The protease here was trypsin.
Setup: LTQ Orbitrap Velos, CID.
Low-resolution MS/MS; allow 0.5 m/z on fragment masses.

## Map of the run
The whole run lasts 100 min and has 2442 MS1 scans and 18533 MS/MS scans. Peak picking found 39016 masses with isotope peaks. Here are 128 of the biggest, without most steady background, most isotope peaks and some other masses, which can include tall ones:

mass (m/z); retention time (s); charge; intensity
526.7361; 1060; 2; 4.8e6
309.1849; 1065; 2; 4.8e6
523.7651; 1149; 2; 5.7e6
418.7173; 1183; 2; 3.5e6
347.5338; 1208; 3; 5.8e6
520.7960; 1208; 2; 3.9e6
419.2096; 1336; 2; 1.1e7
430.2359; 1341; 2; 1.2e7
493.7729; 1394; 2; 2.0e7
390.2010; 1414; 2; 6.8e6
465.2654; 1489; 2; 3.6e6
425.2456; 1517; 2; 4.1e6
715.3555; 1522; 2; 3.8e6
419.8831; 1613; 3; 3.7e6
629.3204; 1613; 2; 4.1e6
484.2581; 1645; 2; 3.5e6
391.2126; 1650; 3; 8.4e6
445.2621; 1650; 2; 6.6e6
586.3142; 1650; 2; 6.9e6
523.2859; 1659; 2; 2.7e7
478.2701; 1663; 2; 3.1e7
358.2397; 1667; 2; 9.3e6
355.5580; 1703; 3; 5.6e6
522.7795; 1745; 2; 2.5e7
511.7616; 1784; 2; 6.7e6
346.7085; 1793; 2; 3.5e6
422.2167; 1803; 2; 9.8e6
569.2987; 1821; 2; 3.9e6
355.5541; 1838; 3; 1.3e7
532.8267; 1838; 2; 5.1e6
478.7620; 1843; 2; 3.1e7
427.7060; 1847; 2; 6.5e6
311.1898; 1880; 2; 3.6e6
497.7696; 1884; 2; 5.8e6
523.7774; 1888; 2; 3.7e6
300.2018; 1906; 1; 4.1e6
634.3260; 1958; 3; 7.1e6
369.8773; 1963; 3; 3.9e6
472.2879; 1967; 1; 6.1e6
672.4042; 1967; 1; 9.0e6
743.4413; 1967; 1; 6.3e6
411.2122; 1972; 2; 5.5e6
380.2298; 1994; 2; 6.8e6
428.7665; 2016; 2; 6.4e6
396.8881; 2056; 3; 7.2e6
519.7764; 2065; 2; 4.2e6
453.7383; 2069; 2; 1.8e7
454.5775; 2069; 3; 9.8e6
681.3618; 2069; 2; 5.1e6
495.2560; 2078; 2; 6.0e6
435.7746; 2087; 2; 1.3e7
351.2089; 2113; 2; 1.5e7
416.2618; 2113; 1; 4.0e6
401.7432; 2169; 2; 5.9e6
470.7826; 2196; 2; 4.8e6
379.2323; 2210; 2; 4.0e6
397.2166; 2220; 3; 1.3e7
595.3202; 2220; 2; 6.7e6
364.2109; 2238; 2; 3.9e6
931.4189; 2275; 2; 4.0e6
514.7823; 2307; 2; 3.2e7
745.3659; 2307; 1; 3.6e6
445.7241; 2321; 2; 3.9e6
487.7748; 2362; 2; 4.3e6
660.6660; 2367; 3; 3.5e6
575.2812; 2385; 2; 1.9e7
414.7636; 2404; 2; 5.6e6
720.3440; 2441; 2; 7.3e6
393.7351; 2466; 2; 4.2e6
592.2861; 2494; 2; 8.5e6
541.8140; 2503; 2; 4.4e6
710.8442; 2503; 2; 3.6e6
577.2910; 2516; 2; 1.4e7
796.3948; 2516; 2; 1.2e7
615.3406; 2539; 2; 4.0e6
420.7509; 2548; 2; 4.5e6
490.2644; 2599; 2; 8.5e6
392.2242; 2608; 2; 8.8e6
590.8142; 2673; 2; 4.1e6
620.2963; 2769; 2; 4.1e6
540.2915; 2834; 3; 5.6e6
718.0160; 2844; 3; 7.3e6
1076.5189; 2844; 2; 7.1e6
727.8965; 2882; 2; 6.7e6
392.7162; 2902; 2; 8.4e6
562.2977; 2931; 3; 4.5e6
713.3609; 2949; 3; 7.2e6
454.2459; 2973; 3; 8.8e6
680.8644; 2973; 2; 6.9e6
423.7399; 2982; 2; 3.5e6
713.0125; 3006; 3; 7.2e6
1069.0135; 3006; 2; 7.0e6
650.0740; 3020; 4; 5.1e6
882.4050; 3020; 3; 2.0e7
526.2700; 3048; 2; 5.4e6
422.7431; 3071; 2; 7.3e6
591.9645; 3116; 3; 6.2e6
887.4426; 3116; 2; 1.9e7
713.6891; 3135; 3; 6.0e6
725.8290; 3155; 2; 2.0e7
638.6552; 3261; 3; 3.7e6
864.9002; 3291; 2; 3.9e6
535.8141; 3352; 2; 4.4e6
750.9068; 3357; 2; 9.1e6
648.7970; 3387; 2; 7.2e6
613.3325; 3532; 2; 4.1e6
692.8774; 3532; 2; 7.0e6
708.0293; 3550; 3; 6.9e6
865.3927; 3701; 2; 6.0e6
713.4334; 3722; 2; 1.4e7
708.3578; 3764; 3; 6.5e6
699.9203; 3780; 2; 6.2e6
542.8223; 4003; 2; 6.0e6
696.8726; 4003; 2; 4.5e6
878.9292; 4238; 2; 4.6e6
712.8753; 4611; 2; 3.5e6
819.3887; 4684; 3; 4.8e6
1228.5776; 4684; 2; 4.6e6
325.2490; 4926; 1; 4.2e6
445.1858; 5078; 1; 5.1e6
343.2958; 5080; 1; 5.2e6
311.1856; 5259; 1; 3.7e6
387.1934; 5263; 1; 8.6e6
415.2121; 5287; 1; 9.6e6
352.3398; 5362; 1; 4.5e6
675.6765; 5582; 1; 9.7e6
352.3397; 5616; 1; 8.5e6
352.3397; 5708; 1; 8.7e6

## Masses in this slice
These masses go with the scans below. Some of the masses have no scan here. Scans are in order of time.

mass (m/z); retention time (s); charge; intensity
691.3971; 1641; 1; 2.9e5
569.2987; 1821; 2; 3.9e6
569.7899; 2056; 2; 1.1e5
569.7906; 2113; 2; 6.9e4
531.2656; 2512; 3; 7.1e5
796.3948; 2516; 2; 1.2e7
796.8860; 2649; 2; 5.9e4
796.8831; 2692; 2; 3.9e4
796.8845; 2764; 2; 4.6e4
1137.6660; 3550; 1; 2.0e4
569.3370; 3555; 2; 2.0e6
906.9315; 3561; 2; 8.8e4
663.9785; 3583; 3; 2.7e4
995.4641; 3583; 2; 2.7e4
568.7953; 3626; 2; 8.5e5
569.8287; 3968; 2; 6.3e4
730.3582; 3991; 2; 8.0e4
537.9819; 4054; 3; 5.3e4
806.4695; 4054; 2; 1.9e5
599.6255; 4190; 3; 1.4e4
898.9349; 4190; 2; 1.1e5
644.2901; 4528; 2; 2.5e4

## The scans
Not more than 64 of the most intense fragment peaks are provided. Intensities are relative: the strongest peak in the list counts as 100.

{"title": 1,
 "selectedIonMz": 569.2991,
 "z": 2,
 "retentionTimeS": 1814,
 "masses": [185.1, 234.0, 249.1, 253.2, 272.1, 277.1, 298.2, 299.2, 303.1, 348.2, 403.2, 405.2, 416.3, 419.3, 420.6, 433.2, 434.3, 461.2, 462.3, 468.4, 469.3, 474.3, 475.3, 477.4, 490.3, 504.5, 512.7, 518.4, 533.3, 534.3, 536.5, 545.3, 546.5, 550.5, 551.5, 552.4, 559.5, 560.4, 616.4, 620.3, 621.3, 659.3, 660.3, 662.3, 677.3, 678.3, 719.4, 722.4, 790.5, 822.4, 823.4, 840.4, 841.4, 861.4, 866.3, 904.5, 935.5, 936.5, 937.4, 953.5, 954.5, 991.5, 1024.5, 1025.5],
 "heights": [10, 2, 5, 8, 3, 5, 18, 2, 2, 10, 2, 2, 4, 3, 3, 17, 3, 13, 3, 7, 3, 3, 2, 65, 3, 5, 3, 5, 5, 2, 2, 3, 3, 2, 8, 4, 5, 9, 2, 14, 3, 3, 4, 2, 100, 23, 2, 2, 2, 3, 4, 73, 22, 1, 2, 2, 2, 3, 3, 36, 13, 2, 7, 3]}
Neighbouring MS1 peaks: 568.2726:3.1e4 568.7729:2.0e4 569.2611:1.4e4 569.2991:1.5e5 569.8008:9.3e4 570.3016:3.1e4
Peaks accounted for: 185.1: b2 | 298.2: b3 | 348.2: y3 | 419.3: y4 | 433.2: a4 | 461.2: b4 | 462.3: b4 iso1 | 477.4: y9^2 | 490.3: a5 | 512.7: y10^2 | 518.4: b5 | 533.3: y5 | 534.3: y5 iso1 | 560.4: precursor-H2O^2 | 620.3: y6 | 621.3: y6 iso1 | 659.3: y7-H2O | 660.3: y7-NH3 | 677.3: y7 | 678.3: y7 iso1 | 719.4: b7 | 790.5: b8 | 822.4: y8-H2O | 823.4: y8-NH3 | 840.4: y8 | 841.4: y8 iso1 | 904.5: b9 | 936.5: y9-NH3 | 953.5: y9 | 954.5: y9 iso1 | 991.5: b10 | 1024.5: y10 | 1025.5: y10 iso1
Likeliest peptide: IALYGSNANSK
Estimated confidence: 99%

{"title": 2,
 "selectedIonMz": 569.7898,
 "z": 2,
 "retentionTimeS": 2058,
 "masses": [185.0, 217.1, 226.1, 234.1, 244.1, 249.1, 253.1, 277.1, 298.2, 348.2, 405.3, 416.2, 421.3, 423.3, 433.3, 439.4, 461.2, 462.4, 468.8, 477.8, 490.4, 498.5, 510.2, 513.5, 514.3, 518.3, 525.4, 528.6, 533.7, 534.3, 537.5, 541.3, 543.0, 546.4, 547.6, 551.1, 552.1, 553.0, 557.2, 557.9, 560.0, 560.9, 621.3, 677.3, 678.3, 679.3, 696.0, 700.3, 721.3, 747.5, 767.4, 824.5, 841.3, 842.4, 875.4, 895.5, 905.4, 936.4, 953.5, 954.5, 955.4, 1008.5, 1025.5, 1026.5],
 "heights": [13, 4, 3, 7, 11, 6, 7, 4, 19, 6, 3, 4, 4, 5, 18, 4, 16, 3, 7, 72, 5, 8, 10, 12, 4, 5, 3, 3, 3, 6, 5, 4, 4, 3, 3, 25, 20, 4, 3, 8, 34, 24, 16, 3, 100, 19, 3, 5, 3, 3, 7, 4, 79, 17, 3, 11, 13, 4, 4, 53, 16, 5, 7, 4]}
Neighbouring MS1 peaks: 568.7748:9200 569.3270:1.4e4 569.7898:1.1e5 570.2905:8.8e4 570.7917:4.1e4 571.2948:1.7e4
Relative to scan 1, the neutral mass is about 0.98 Da heavier. Recurring here: that scan's b2, b3, b4, b5, y3 and y9^2.
Peaks accounted for: 185.0: b2 | 217.1: y2-NH3 | 234.1: y2 | 298.2: b3 | 348.2: y3 | 421.3: y8^2 | 433.3: a4 | 461.2: b4 | 462.4: b4 iso1 | 477.8: y9^2 | 513.5: y10^2 | 518.3: b5 | 534.3: y5 | 621.3: y6 | 678.3: y7 | 679.3: y7 iso1 | 841.3: y8 | 842.4: y8 iso1 | 905.4: b9 | 936.4: y9-H2O | 954.5: y9 | 955.4: y9 iso1 | 1025.5: y10 | 1026.5: y10 iso1
Likeliest peptide: IALYGSN[Deamidated]ANSK
Estimated confidence: 70%
Lower-ranked matches: IALYGSNAN[Deamidated]SK 30%
The doubt is over which residue is modified.

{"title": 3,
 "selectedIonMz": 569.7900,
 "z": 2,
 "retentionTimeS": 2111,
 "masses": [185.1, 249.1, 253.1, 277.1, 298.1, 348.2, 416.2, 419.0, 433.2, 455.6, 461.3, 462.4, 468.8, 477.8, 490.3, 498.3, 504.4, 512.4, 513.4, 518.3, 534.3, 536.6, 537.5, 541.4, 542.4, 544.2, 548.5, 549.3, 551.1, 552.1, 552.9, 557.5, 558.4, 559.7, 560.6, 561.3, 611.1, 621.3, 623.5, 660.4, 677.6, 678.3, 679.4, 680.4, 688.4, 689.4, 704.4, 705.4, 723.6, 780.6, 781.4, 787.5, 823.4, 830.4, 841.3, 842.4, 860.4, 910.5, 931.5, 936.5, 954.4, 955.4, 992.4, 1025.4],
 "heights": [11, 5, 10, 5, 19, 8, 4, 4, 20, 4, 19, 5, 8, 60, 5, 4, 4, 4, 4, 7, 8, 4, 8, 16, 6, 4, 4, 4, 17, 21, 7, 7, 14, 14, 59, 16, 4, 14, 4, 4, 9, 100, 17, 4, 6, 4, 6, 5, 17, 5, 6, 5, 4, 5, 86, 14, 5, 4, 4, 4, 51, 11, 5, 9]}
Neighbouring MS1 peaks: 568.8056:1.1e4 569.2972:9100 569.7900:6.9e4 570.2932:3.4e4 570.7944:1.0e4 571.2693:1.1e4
Compared with scan 1, the neutral mass is about 0.98 Da heavier. Shared peaks include that scan's b2, b3, b4, b5, y3 and y9^2.
Peaks accounted for: 185.1: b2 | 298.1: b3 | 348.2: y3 | 433.2: a4 | 461.3: b4 | 462.4: b4 iso1 | 468.8: y9-H2O^2 | 477.8: y9^2 | 490.3: a5 | 518.3: b5 | 534.3: y5 | 560.6: precursor-H2O^2 | 621.3: y6 | 660.4: y7-H2O | 678.3: y7 | 679.4: y7 iso1 | 823.4: y8-H2O | 841.3: y8 | 842.4: y8 iso1 | 954.4: y9 | 955.4: y9 iso1 | 992.4: b10 | 1025.4: y10
Likeliest peptide: IALYGSN[Deamidated]ANSK
Estimated confidence: 95%

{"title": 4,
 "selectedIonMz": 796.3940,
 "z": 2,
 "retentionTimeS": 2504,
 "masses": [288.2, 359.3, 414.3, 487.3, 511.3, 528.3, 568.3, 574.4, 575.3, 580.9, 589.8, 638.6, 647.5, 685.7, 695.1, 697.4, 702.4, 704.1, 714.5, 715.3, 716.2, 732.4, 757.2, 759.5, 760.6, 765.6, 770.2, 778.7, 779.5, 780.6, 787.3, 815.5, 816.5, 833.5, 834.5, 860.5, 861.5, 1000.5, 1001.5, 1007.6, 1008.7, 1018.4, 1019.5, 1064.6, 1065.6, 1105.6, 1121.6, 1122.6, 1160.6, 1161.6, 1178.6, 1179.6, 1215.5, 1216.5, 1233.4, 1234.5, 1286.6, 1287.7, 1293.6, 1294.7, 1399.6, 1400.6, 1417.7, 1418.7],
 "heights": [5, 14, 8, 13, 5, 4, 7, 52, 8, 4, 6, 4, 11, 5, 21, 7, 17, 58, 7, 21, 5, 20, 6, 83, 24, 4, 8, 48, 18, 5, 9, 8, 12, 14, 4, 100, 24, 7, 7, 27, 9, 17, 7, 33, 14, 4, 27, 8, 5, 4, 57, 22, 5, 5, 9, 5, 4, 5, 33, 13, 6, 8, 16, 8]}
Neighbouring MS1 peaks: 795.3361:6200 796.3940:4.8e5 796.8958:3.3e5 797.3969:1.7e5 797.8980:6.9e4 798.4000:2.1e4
Peaks accounted for: 288.2: y2 | 359.3: y3 | 414.3: b4 | 487.3: y4 | 511.3: b6-NH3 | 528.3: b6 | 568.3: b7-NH3 | 574.4: y5 | 575.3: y5 iso1 | 580.9: y12-H2O^2 | 589.8: y12^2 | 647.5: y13^2 | 695.1: y14-H2O^2 | 702.4: y6 | 704.1: y14^2 | 714.5: b8-H2O | 715.3: b8-NH3 | 716.2: b8-NH3 iso1 | 732.4: b8 | 759.5: y7 | 760.6: y7 iso1 | 787.3: precursor-H2O^2 | 815.5: b9-H2O | 816.5: b9-NH3 | 833.5: b9 | 834.5: b9 iso1 | 860.5: y8 | 861.5: y8 iso1 | 1000.5: b11-H2O | 1001.5: b11-NH3 | 1007.6: y9 | 1008.7: y9 iso1 | 1018.4: b11 | 1019.5: b11 iso1 | 1064.6: y10 | 1065.6: y10 iso1 | 1105.6: b12 | 1121.6: y11 | 1122.6: y11 iso1 | 1160.6: y12-H2O | 1178.6: y12 | 1179.6: y12 iso1 | 1215.5: b13-H2O | 1286.6: b14-H2O | 1287.7: b14-NH3 | 1293.6: y13 | 1294.7: y13 iso1 | 1399.6: b15-H2O | 1400.6: b15-NH3 | 1417.7: b15 | 1418.7: b15 iso1
Likeliest peptide: ANLDGGGFTGQSQALR
Estimated confidence: 99%

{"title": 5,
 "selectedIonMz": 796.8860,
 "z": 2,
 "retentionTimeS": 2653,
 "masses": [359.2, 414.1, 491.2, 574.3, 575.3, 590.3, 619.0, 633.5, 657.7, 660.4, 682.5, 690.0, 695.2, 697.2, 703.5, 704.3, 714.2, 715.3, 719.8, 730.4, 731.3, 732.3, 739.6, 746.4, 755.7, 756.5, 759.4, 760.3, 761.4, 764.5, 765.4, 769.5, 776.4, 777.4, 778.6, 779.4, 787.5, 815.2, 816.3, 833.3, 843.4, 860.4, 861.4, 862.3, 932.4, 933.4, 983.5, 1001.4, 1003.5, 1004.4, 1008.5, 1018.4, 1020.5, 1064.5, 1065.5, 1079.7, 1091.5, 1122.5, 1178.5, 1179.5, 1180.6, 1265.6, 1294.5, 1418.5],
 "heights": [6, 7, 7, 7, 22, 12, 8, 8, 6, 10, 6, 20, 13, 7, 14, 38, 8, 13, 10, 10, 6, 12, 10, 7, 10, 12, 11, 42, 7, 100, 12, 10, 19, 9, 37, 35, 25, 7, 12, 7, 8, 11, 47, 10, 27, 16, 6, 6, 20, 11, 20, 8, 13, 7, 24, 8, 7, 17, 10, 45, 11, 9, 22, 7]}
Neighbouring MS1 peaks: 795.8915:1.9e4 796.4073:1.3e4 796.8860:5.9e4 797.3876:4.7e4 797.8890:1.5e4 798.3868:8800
Relative to scan 4, the neutral mass is about 0.98 Da heavier. Recurring here: that scan's b4, b8, b9, b11, y3, y12^2 and y14^2.
Peaks accounted for: 359.2: y3 | 414.1: b4 | 575.3: y5 | 590.3: y12^2 | 703.5: y6 | 704.3: y14^2 | 714.2: b8-H2O | 715.3: b8-NH3 | 732.3: b8 | 760.3: y7 | 815.2: b9-H2O | 816.3: b9-NH3 | 833.3: b9 | 843.4: y8-H2O | 861.4: y8 | 862.3: y8 iso1 | 1001.4: b11-NH3 | 1008.5: y9 | 1018.4: b11 | 1065.5: y10 | 1122.5: y11 | 1179.5: y12 | 1180.6: y12 iso1 | 1294.5: y13 | 1418.5: b15
Likeliest peptide: ANLDGGGFTGQSQ[Deamidated]ALR
Estimated confidence: 90%
Lower-ranked matches: ANLDGGGFTGQ[Deamidated]SQALR 5%
The doubt is over which residue is modified.

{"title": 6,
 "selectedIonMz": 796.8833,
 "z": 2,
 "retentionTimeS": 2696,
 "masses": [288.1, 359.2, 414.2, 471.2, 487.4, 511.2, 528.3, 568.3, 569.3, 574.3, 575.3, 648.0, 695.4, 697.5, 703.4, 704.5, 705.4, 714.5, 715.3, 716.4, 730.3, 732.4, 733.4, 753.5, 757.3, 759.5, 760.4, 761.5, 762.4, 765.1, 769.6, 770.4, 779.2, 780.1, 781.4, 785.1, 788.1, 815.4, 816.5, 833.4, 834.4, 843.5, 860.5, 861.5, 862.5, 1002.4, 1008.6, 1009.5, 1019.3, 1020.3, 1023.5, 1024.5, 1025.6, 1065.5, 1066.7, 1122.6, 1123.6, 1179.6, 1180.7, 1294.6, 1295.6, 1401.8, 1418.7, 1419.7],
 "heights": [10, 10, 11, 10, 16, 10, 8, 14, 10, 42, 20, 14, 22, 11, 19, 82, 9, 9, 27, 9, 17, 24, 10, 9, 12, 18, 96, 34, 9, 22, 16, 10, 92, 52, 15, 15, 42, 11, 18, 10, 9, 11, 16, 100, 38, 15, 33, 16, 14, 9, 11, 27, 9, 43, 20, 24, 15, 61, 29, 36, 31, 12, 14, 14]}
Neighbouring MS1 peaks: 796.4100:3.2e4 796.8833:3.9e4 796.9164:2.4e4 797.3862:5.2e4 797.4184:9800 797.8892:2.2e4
The same precursor as scan 5. A modification may sit on another residue here, which would move the fragments between the two sites. Shared peaks include scan 5's y7, y8, y9, y10, y11, y12, y13 and y14^2.
Peaks accounted for: 288.1: y2 | 359.2: y3 | 414.2: b4 | 471.2: b5 | 487.4: y4 | 511.2: b6-NH3 | 528.3: b6 | 568.3: b7-NH3 | 574.3: y5 | 575.3: y5 iso1 | 648.0: y13^2 | 703.4: y6 | 704.5: y14^2 | 715.3: b8-NH3 | 716.4: b8-NH3 iso1 | 732.4: b8 | 733.4: b8 iso1 | 760.4: y7 | 761.5: y7 iso1 | 788.1: precursor-H2O^2 | 815.4: b9-H2O | 816.5: b9-NH3 | 833.4: b9 | 843.5: y8-H2O | 861.5: y8 | 862.5: y8 iso1 | 1002.4: b11-NH3 | 1008.6: y9 | 1009.5: y9 iso1 | 1019.3: b11 | 1020.3: b11 iso1 | 1065.5: y10 | 1066.7: y10 iso1 | 1122.6: y11 | 1123.6: y11 iso1 | 1179.6: y12 | 1180.7: y12 iso1 | 1294.6: y13 | 1295.6: y13 iso1 | 1418.7: b15 | 1419.7: b15 iso1
Likeliest peptide: ANLDGGGFTGQ[Deamidated]SQALR
Estimated confidence: 98%

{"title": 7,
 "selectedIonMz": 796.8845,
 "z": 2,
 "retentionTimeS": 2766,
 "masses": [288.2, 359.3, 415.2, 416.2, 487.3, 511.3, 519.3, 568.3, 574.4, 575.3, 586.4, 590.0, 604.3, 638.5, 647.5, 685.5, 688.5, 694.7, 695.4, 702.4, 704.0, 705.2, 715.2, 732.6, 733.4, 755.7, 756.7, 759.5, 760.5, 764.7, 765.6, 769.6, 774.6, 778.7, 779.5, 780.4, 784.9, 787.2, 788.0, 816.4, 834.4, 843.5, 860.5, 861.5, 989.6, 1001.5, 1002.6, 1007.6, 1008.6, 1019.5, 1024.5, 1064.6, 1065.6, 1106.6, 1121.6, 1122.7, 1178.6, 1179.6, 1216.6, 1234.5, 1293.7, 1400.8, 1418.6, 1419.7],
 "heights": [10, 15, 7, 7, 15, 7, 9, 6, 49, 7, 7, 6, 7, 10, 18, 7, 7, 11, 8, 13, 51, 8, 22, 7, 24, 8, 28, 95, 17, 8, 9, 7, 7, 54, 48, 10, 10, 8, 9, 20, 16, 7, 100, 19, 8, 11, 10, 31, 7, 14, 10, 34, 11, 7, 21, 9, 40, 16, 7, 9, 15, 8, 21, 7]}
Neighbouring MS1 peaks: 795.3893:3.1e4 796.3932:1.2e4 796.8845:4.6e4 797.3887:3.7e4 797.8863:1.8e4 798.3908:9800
Same precursor as scan 6. A modification may sit on another residue here, which would move the fragments between the two sites. Shared peaks include scan 6's b11, b15, y2, y3, y4 and y5.
Peaks accounted for: 288.2: y2 | 359.3: y3 | 415.2: b4 | 487.3: y4 | 511.3: b6-H2O | 568.3: b7-H2O | 574.4: y5 | 575.3: y5 iso1 | 586.4: b7 | 590.0: y12^2 | 638.5: y13-H2O^2 | 647.5: y13^2 | 685.5: y6-NH3 | 702.4: y6 | 704.0: y14^2 | 733.4: b8 | 759.5: y7 | 760.5: y7 iso1 | 788.0: precursor-H2O^2 | 816.4: b9-H2O | 834.4: b9 | 843.5: y8-NH3 | 860.5: y8 | 861.5: y8 iso1 | 989.6: y9-H2O | 1001.5: b11-H2O | 1007.6: y9 | 1008.6: y9 iso1 | 1019.5: b11 | 1064.6: y10 | 1065.6: y10 iso1 | 1106.6: b12 | 1121.6: y11 | 1122.7: y11 iso1 | 1178.6: y12 | 1179.6: y12 iso1 | 1216.6: b13-H2O | 1234.5: b13 | 1293.7: y13 | 1400.8: b15-H2O | 1418.6: b15 | 1419.7: b15 iso1
Likeliest peptide: AN[Deamidated]LDGGGFTGQSQALR
Estimated confidence: 95%

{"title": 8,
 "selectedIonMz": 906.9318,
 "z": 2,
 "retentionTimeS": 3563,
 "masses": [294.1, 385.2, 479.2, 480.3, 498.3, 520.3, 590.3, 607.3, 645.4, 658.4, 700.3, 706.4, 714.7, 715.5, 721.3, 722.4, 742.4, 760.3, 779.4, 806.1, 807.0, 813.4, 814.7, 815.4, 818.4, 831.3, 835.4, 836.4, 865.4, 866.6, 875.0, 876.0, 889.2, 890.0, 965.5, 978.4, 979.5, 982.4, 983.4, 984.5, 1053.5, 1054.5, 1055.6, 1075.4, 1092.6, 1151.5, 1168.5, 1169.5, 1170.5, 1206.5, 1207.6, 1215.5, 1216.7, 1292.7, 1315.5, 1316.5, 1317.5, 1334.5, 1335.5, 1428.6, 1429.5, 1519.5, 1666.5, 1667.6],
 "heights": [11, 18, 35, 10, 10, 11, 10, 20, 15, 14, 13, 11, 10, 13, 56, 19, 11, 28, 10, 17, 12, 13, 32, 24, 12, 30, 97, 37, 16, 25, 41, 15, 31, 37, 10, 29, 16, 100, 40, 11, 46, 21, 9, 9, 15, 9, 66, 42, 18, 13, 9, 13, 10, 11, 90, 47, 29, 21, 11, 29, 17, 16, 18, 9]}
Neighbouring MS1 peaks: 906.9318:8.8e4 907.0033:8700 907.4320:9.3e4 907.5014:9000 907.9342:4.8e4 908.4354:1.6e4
Peaks accounted for: 294.1: y2 | 385.2: b4 | 479.2: y5 | 498.3: b5 | 590.3: y6-NH3 | 607.3: y6 | 645.4: b6 | 658.4: y12^2 | 721.3: y7 | 722.4: y7 iso1 | 742.4: b7-H2O | 760.3: b7 | 779.4: y14^2 | 813.4: b8-H2O | 814.7: y15^2 | 818.4: y8-NH3 | 831.3: b8 | 835.4: y8 | 836.4: y8 iso1 | 978.4: b9 | 979.5: b9 iso1 | 982.4: y9 | 983.4: y9 iso1 | 1053.5: y10 | 1054.5: y10 iso1 | 1075.4: b10-NH3 | 1151.5: y11-NH3 | 1168.5: y11 | 1169.5: y11 iso1 | 1206.5: b11 | 1207.6: b11 iso1 | 1315.5: y12 | 1316.5: y12 iso1 | 1334.5: b12 | 1335.5: b12 iso1 | 1428.6: y13 | 1429.5: y13 iso1 | 1519.5: b15
Likeliest peptide: LAAEIM[Oxidation]DAFNNQGGAFK
Estimated confidence: 99%

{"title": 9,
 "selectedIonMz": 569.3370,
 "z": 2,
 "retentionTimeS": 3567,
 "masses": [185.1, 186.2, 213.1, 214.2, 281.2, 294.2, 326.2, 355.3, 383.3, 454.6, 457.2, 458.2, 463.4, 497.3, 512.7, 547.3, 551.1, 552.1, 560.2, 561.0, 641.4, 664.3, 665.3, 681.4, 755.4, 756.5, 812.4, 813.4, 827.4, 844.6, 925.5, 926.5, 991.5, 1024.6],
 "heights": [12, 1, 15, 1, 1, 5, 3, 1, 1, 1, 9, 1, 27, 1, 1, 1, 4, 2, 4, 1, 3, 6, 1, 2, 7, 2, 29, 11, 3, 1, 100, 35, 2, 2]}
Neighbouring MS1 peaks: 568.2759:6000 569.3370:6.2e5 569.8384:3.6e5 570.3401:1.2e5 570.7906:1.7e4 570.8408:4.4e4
Peaks accounted for: 185.1: a2 | 213.1: b2 | 294.2: y2 | 326.2: b3 | 383.3: b4 | 457.2: y3 | 458.2: y3 iso1 | 463.4: y8^2 | 497.3: b5 | 560.2: precursor-H2O^2 | 641.4: y5 | 664.3: b7-NH3 | 665.3: b7-NH3 iso1 | 681.4: b7 | 755.4: y6 | 756.5: y6 iso1 | 812.4: y7 | 813.4: y7 iso1 | 827.4: b8-NH3 | 925.5: y8 | 926.5: y8 iso1 | 991.5: b9 | 1024.6: y9
Likeliest peptide: LVLGNALYFK
Estimated confidence: 99%

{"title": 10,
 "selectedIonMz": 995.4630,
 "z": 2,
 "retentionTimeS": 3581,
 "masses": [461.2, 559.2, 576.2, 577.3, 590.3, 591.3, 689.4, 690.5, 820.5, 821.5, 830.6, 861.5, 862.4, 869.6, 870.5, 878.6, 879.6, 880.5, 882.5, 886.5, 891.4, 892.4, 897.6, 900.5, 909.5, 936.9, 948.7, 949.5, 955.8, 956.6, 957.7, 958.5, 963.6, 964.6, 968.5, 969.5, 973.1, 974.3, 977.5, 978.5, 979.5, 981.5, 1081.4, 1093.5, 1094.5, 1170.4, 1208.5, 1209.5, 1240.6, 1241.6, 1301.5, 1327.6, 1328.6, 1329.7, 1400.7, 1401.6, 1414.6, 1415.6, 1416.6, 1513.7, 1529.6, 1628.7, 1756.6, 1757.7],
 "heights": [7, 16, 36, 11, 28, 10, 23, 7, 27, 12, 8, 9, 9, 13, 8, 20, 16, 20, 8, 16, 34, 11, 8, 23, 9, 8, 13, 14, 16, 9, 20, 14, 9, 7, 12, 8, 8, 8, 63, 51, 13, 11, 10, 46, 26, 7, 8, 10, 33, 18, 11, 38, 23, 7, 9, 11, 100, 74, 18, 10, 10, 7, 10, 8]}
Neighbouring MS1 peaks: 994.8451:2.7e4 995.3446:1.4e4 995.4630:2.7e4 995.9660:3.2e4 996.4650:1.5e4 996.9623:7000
Peaks accounted for: 461.2: y4 | 559.2: b5-NH3 | 576.2: b5 | 577.3: b5 iso1 | 590.3: y5 | 591.3: y5 iso1 | 689.4: y6 | 690.5: y6 iso1 | 820.5: y7 | 821.5: y7 iso1 | 878.6: y16^2 | 880.5: b8-NH3 | 891.4: y8 | 892.4: y8 iso1 | 897.6: b8 | 978.5: y9 | 979.5: y9 iso1 | 1081.4: b10-H2O | 1093.5: y10 | 1094.5: y10 iso1 | 1170.4: b11 | 1240.6: y11 | 1241.6: y11 iso1 | 1301.5: b12 | 1327.6: y12 | 1328.6: y12 iso1 | 1400.7: b13 | 1414.6: y13 | 1415.6: y13 iso1 | 1513.7: y14 | 1529.6: b14
Likeliest peptide: SFQNVSSFDSAMVEQVSK
Estimated confidence: 99%

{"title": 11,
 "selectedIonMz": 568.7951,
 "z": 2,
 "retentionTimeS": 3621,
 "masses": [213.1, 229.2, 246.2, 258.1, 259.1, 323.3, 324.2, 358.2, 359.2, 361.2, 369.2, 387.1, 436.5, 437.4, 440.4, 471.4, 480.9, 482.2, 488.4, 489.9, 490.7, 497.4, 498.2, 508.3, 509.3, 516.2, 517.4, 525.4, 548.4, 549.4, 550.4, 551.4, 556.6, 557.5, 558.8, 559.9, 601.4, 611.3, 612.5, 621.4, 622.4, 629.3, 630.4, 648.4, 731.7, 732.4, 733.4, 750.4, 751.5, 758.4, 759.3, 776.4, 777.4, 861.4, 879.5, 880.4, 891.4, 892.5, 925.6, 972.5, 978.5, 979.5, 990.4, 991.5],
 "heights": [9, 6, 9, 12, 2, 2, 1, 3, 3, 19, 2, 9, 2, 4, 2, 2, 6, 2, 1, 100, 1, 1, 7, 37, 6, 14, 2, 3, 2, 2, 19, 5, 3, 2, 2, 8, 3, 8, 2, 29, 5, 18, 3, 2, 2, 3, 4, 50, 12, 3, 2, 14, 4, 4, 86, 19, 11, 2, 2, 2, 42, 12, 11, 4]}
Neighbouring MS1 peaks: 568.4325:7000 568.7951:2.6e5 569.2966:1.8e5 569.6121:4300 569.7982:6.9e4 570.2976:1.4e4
Peaks accounted for: 229.2: y2-NH3 | 246.2: y2 | 258.1: b3 | 361.2: y3 | 387.1: b4 | 489.9: y8^2 | 498.2: b5-H2O | 508.3: y4 | 509.3: y4 iso1 | 516.2: b5 | 517.4: b5 iso1 | 525.4: y9^2 | 559.9: precursor-H2O^2 | 611.3: b6-H2O | 612.5: b6-H2O iso1 | 621.4: y5 | 622.4: y5 iso1 | 629.3: b6 | 630.4: b6 iso1 | 732.4: y6-H2O | 733.4: y6-NH3 | 750.4: y6 | 751.5: y6 iso1 | 758.4: b7-H2O | 759.3: b7-H2O iso1 | 776.4: b7 | 777.4: b7 iso1 | 861.4: y7-H2O | 879.5: y7 | 880.4: y7 iso1 | 891.4: b8 | 892.5: b8 iso1 | 972.5: b9-H2O | 978.5: y8 | 979.5: y8 iso1 | 990.4: b9 | 991.5: b9 iso1
Likeliest peptide: SAVEEIFDVK
Estimated confidence: 99%

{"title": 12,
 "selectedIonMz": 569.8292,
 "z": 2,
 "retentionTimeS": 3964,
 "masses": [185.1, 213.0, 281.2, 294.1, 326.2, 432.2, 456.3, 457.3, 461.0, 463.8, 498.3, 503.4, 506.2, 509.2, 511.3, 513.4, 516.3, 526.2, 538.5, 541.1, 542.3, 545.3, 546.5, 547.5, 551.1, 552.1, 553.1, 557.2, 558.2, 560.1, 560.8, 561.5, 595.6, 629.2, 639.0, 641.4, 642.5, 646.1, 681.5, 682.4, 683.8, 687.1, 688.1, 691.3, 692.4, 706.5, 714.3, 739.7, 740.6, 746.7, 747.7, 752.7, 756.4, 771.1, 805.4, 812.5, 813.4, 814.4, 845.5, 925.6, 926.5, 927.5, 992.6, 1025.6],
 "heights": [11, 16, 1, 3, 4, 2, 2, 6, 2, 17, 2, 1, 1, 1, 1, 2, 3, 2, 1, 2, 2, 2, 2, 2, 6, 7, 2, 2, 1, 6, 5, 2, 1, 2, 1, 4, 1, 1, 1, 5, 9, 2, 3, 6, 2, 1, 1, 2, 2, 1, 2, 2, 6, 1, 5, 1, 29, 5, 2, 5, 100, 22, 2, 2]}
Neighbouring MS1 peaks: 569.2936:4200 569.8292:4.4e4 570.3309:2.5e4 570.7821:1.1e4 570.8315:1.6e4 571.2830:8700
Against scan 9, the neutral mass is about 0.98 Da heavier. Recurring here: scan 9's b2, b3, y2, y3, y5 and y8^2.
Peaks accounted for: 185.1: a2 | 213.0: b2 | 294.1: y2 | 326.2: b3 | 457.3: y3 | 463.8: y8^2 | 513.4: y9^2 | 560.8: precursor-H2O^2 | 641.4: y5 | 642.5: y5 iso1 | 682.4: b7 | 756.4: y6 | 813.4: y7 | 814.4: y7 iso1 | 845.5: b8 | 926.5: y8 | 927.5: y8 iso1 | 1025.6: y9
Likeliest peptide: LVLGN[Deamidated]ALYFK
Estimated confidence: 99%

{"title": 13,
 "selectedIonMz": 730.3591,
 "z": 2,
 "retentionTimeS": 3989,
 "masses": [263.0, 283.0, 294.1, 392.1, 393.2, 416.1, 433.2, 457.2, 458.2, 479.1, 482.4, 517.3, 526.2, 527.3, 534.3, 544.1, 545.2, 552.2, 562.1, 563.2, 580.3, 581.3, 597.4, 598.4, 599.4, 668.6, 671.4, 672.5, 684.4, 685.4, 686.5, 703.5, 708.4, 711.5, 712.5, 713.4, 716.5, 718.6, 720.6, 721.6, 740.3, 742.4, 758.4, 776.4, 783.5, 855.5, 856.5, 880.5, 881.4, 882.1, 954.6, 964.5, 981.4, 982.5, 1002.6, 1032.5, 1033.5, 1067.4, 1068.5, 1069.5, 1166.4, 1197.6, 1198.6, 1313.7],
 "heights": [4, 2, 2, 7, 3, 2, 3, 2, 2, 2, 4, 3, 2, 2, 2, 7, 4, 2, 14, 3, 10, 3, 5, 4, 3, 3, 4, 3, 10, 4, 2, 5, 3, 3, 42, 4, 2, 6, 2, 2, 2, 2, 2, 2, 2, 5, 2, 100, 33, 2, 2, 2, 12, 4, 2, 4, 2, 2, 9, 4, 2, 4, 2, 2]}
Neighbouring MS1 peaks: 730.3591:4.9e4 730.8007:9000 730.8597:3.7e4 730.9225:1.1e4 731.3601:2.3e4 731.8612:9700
Peaks accounted for: 263.0: b2 | 294.1: y2 | 392.1: b3 | 393.2: y3 | 479.1: b4 | 562.1: b5-H2O | 580.3: b5 or y5-NH3 | 597.4: y5 | 684.4: y6 | 685.4: y6 iso1 | 758.4: b7-H2O | 776.4: b7 | 880.5: y8 | 881.4: y8 iso1 | 964.5: y9-NH3 | 981.4: y9 | 982.5: y9 iso1 | 1067.4: b10 | 1068.5: y10 | 1069.5: y10 iso1 | 1166.4: b11 | 1197.6: y11 | 1198.6: y11 iso1 | 1313.7: b12
Likeliest peptide: FDESTPVSGFVFK
Estimated confidence: 99%

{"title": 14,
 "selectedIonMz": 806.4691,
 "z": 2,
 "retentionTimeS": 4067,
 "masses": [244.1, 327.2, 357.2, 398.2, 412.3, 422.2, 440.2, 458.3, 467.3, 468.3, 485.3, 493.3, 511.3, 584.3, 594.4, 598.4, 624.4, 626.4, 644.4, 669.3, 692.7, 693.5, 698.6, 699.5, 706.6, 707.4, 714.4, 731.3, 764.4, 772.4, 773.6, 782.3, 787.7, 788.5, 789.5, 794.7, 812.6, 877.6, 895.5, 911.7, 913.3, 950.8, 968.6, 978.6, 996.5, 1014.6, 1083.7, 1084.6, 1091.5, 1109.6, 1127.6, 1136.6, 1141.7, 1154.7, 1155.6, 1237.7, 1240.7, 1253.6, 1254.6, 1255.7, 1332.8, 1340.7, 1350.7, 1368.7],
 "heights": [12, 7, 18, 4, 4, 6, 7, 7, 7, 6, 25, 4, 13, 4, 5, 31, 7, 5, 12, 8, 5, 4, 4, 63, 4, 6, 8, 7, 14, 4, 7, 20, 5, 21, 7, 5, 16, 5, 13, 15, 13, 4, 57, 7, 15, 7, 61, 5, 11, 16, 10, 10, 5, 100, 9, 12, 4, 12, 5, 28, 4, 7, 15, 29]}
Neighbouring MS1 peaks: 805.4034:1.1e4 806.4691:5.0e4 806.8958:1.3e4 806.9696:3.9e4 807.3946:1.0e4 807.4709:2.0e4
Peaks accounted for: 244.1: y2 or a3 | 357.2: y3 | 440.2: b5-H2O | 458.3: b5 | 467.3: y4-H2O | 485.3: y4 | 511.3: b6-H2O | 598.4: y5 | 626.4: b7-H2O | 644.4: b7 | 699.5: y6 | 706.6: y14^2 | 772.4: a9 | 812.6: y7 | 895.5: b10-H2O | 911.7: y8 | 968.6: y9 | 996.5: b11-H2O | 1014.6: b11 | 1083.7: y10 | 1084.6: y10 iso1 | 1109.6: b12-H2O | 1127.6: b12 | 1136.6: y11-H2O | 1154.7: y11 | 1155.6: y11 iso1 | 1237.7: b13-H2O | 1253.6: y12 | 1254.6: y12 iso1 | 1255.7: b13 | 1350.7: b14-H2O | 1368.7: b14
Likeliest peptide: ISASVADGVLTIQLPK
Estimated confidence: 99%

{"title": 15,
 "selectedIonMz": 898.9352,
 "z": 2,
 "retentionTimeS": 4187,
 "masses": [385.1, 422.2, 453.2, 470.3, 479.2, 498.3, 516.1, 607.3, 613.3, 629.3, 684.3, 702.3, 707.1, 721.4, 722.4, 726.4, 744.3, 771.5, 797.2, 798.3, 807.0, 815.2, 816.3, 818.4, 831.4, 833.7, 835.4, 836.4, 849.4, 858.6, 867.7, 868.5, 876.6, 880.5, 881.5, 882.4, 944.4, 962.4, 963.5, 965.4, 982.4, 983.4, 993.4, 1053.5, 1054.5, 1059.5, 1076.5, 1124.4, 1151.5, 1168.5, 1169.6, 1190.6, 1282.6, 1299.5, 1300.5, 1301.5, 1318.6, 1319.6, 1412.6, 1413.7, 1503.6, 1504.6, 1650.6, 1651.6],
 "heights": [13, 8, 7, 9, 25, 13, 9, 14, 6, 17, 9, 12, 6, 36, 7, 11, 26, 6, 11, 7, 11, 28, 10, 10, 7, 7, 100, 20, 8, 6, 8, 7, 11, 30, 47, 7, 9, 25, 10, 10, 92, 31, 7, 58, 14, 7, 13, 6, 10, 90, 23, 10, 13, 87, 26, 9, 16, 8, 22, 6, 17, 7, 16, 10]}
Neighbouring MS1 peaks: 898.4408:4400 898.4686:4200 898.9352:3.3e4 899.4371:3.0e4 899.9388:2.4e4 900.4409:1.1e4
Compared with scan 8, the neutral mass is about 15.99 Da lighter. The peaks in common include that scan's b5, y5, y6, y7, y8, y9, y10 and y11. Shifted by that mass: that scan's b6 to 629.3, b7 to 744.3, b9 to 962.4, b11 to 1190.6, b12 to 1318.6.
Peaks accounted for: 385.1: b4 | 422.2: y4 | 470.3: a5 | 479.2: y5 | 498.3: b5 | 607.3: y6 | 629.3: b6 | 707.1: y13^2 | 721.4: y7 | 722.4: y7 iso1 | 726.4: b7-H2O | 744.3: b7 | 771.5: y14^2 | 807.0: y15^2 | 818.4: y8-NH3 | 835.4: y8 | 836.4: y8 iso1 | 944.4: b9-H2O | 962.4: b9 | 963.5: b9 iso1 | 965.4: y9-NH3 | 982.4: y9 | 983.4: y9 iso1 | 1053.5: y10 | 1054.5: y10 iso1 | 1059.5: b10-NH3 | 1076.5: b10 | 1151.5: y11-NH3 | 1168.5: y11 | 1169.6: y11 iso1 | 1190.6: b11 | 1282.6: y12-NH3 | 1299.5: y12 | 1300.5: y12 iso1 | 1318.6: b12 | 1319.6: b12 iso1 | 1412.6: y13 | 1413.7: y13 iso1 | 1503.6: b15 | 1504.6: b15 iso1
Likeliest peptide: LAAEIMDAFNNQGGAFK
Estimated confidence: 99%

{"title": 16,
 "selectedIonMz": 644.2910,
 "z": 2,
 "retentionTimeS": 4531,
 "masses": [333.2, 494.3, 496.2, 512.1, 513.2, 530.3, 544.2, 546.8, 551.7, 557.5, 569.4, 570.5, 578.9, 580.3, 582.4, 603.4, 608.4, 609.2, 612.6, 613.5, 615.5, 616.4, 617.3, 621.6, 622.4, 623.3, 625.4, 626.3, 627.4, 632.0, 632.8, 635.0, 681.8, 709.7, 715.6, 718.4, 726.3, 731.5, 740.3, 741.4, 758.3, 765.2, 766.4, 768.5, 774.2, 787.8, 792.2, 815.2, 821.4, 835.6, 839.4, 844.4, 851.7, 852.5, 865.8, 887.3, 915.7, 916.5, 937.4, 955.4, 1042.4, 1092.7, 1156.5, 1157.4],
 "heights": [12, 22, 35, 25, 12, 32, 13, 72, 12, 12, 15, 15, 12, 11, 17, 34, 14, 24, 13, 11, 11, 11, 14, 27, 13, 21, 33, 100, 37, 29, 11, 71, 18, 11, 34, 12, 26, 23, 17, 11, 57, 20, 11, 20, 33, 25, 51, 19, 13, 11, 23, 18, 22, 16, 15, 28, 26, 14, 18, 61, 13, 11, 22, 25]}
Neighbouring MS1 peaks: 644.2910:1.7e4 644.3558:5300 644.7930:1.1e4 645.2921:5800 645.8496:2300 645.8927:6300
Peaks accounted for: 333.2: y3 | 496.2: y4 | 530.3: b5 | 635.0: precursor-H2O^2 | 740.3: y6-H2O | 758.3: y6 | 792.2: b7 | 937.4: b8-H2O | 955.4: b8 | 1042.4: b9 | 1156.5: b10
Likeliest peptide: EGETIDFYSNI
Estimated confidence: 99%

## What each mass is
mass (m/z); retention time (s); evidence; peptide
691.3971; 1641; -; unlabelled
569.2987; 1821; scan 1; IALYGSNANSK
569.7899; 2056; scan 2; IALYGSN[Deamidated]ANSK (site uncertain)
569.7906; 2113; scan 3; IALYGSN[Deamidated]ANSK
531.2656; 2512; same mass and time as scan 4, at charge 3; ANLDGGGFTGQSQALR
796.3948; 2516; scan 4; ANLDGGGFTGQSQALR
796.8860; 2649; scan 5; ANLDGGGFTGQSQ[Deamidated]ALR (site uncertain)
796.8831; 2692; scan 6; ANLDGGGFTGQ[Deamidated]SQALR
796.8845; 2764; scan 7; AN[Deamidated]LDGGGFTGQSQALR
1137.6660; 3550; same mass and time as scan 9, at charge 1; LVLGNALYFK
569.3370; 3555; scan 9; LVLGNALYFK
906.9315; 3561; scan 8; LAAEIM[Oxidation]DAFNNQGGAFK
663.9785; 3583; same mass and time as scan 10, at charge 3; SFQNVSSFDSAMVEQVSK
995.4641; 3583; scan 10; SFQNVSSFDSAMVEQVSK
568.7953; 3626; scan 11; SAVEEIFDVK
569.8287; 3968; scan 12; LVLGN[Deamidated]ALYFK
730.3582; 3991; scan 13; FDESTPVSGFVFK
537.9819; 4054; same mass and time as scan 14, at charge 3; ISASVADGVLTIQLPK
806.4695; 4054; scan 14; ISASVADGVLTIQLPK
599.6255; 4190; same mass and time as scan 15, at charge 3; LAAEIMDAFNNQGGAFK
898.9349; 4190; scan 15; LAAEIMDAFNNQGGAFK
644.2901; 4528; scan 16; EGETIDFYSNI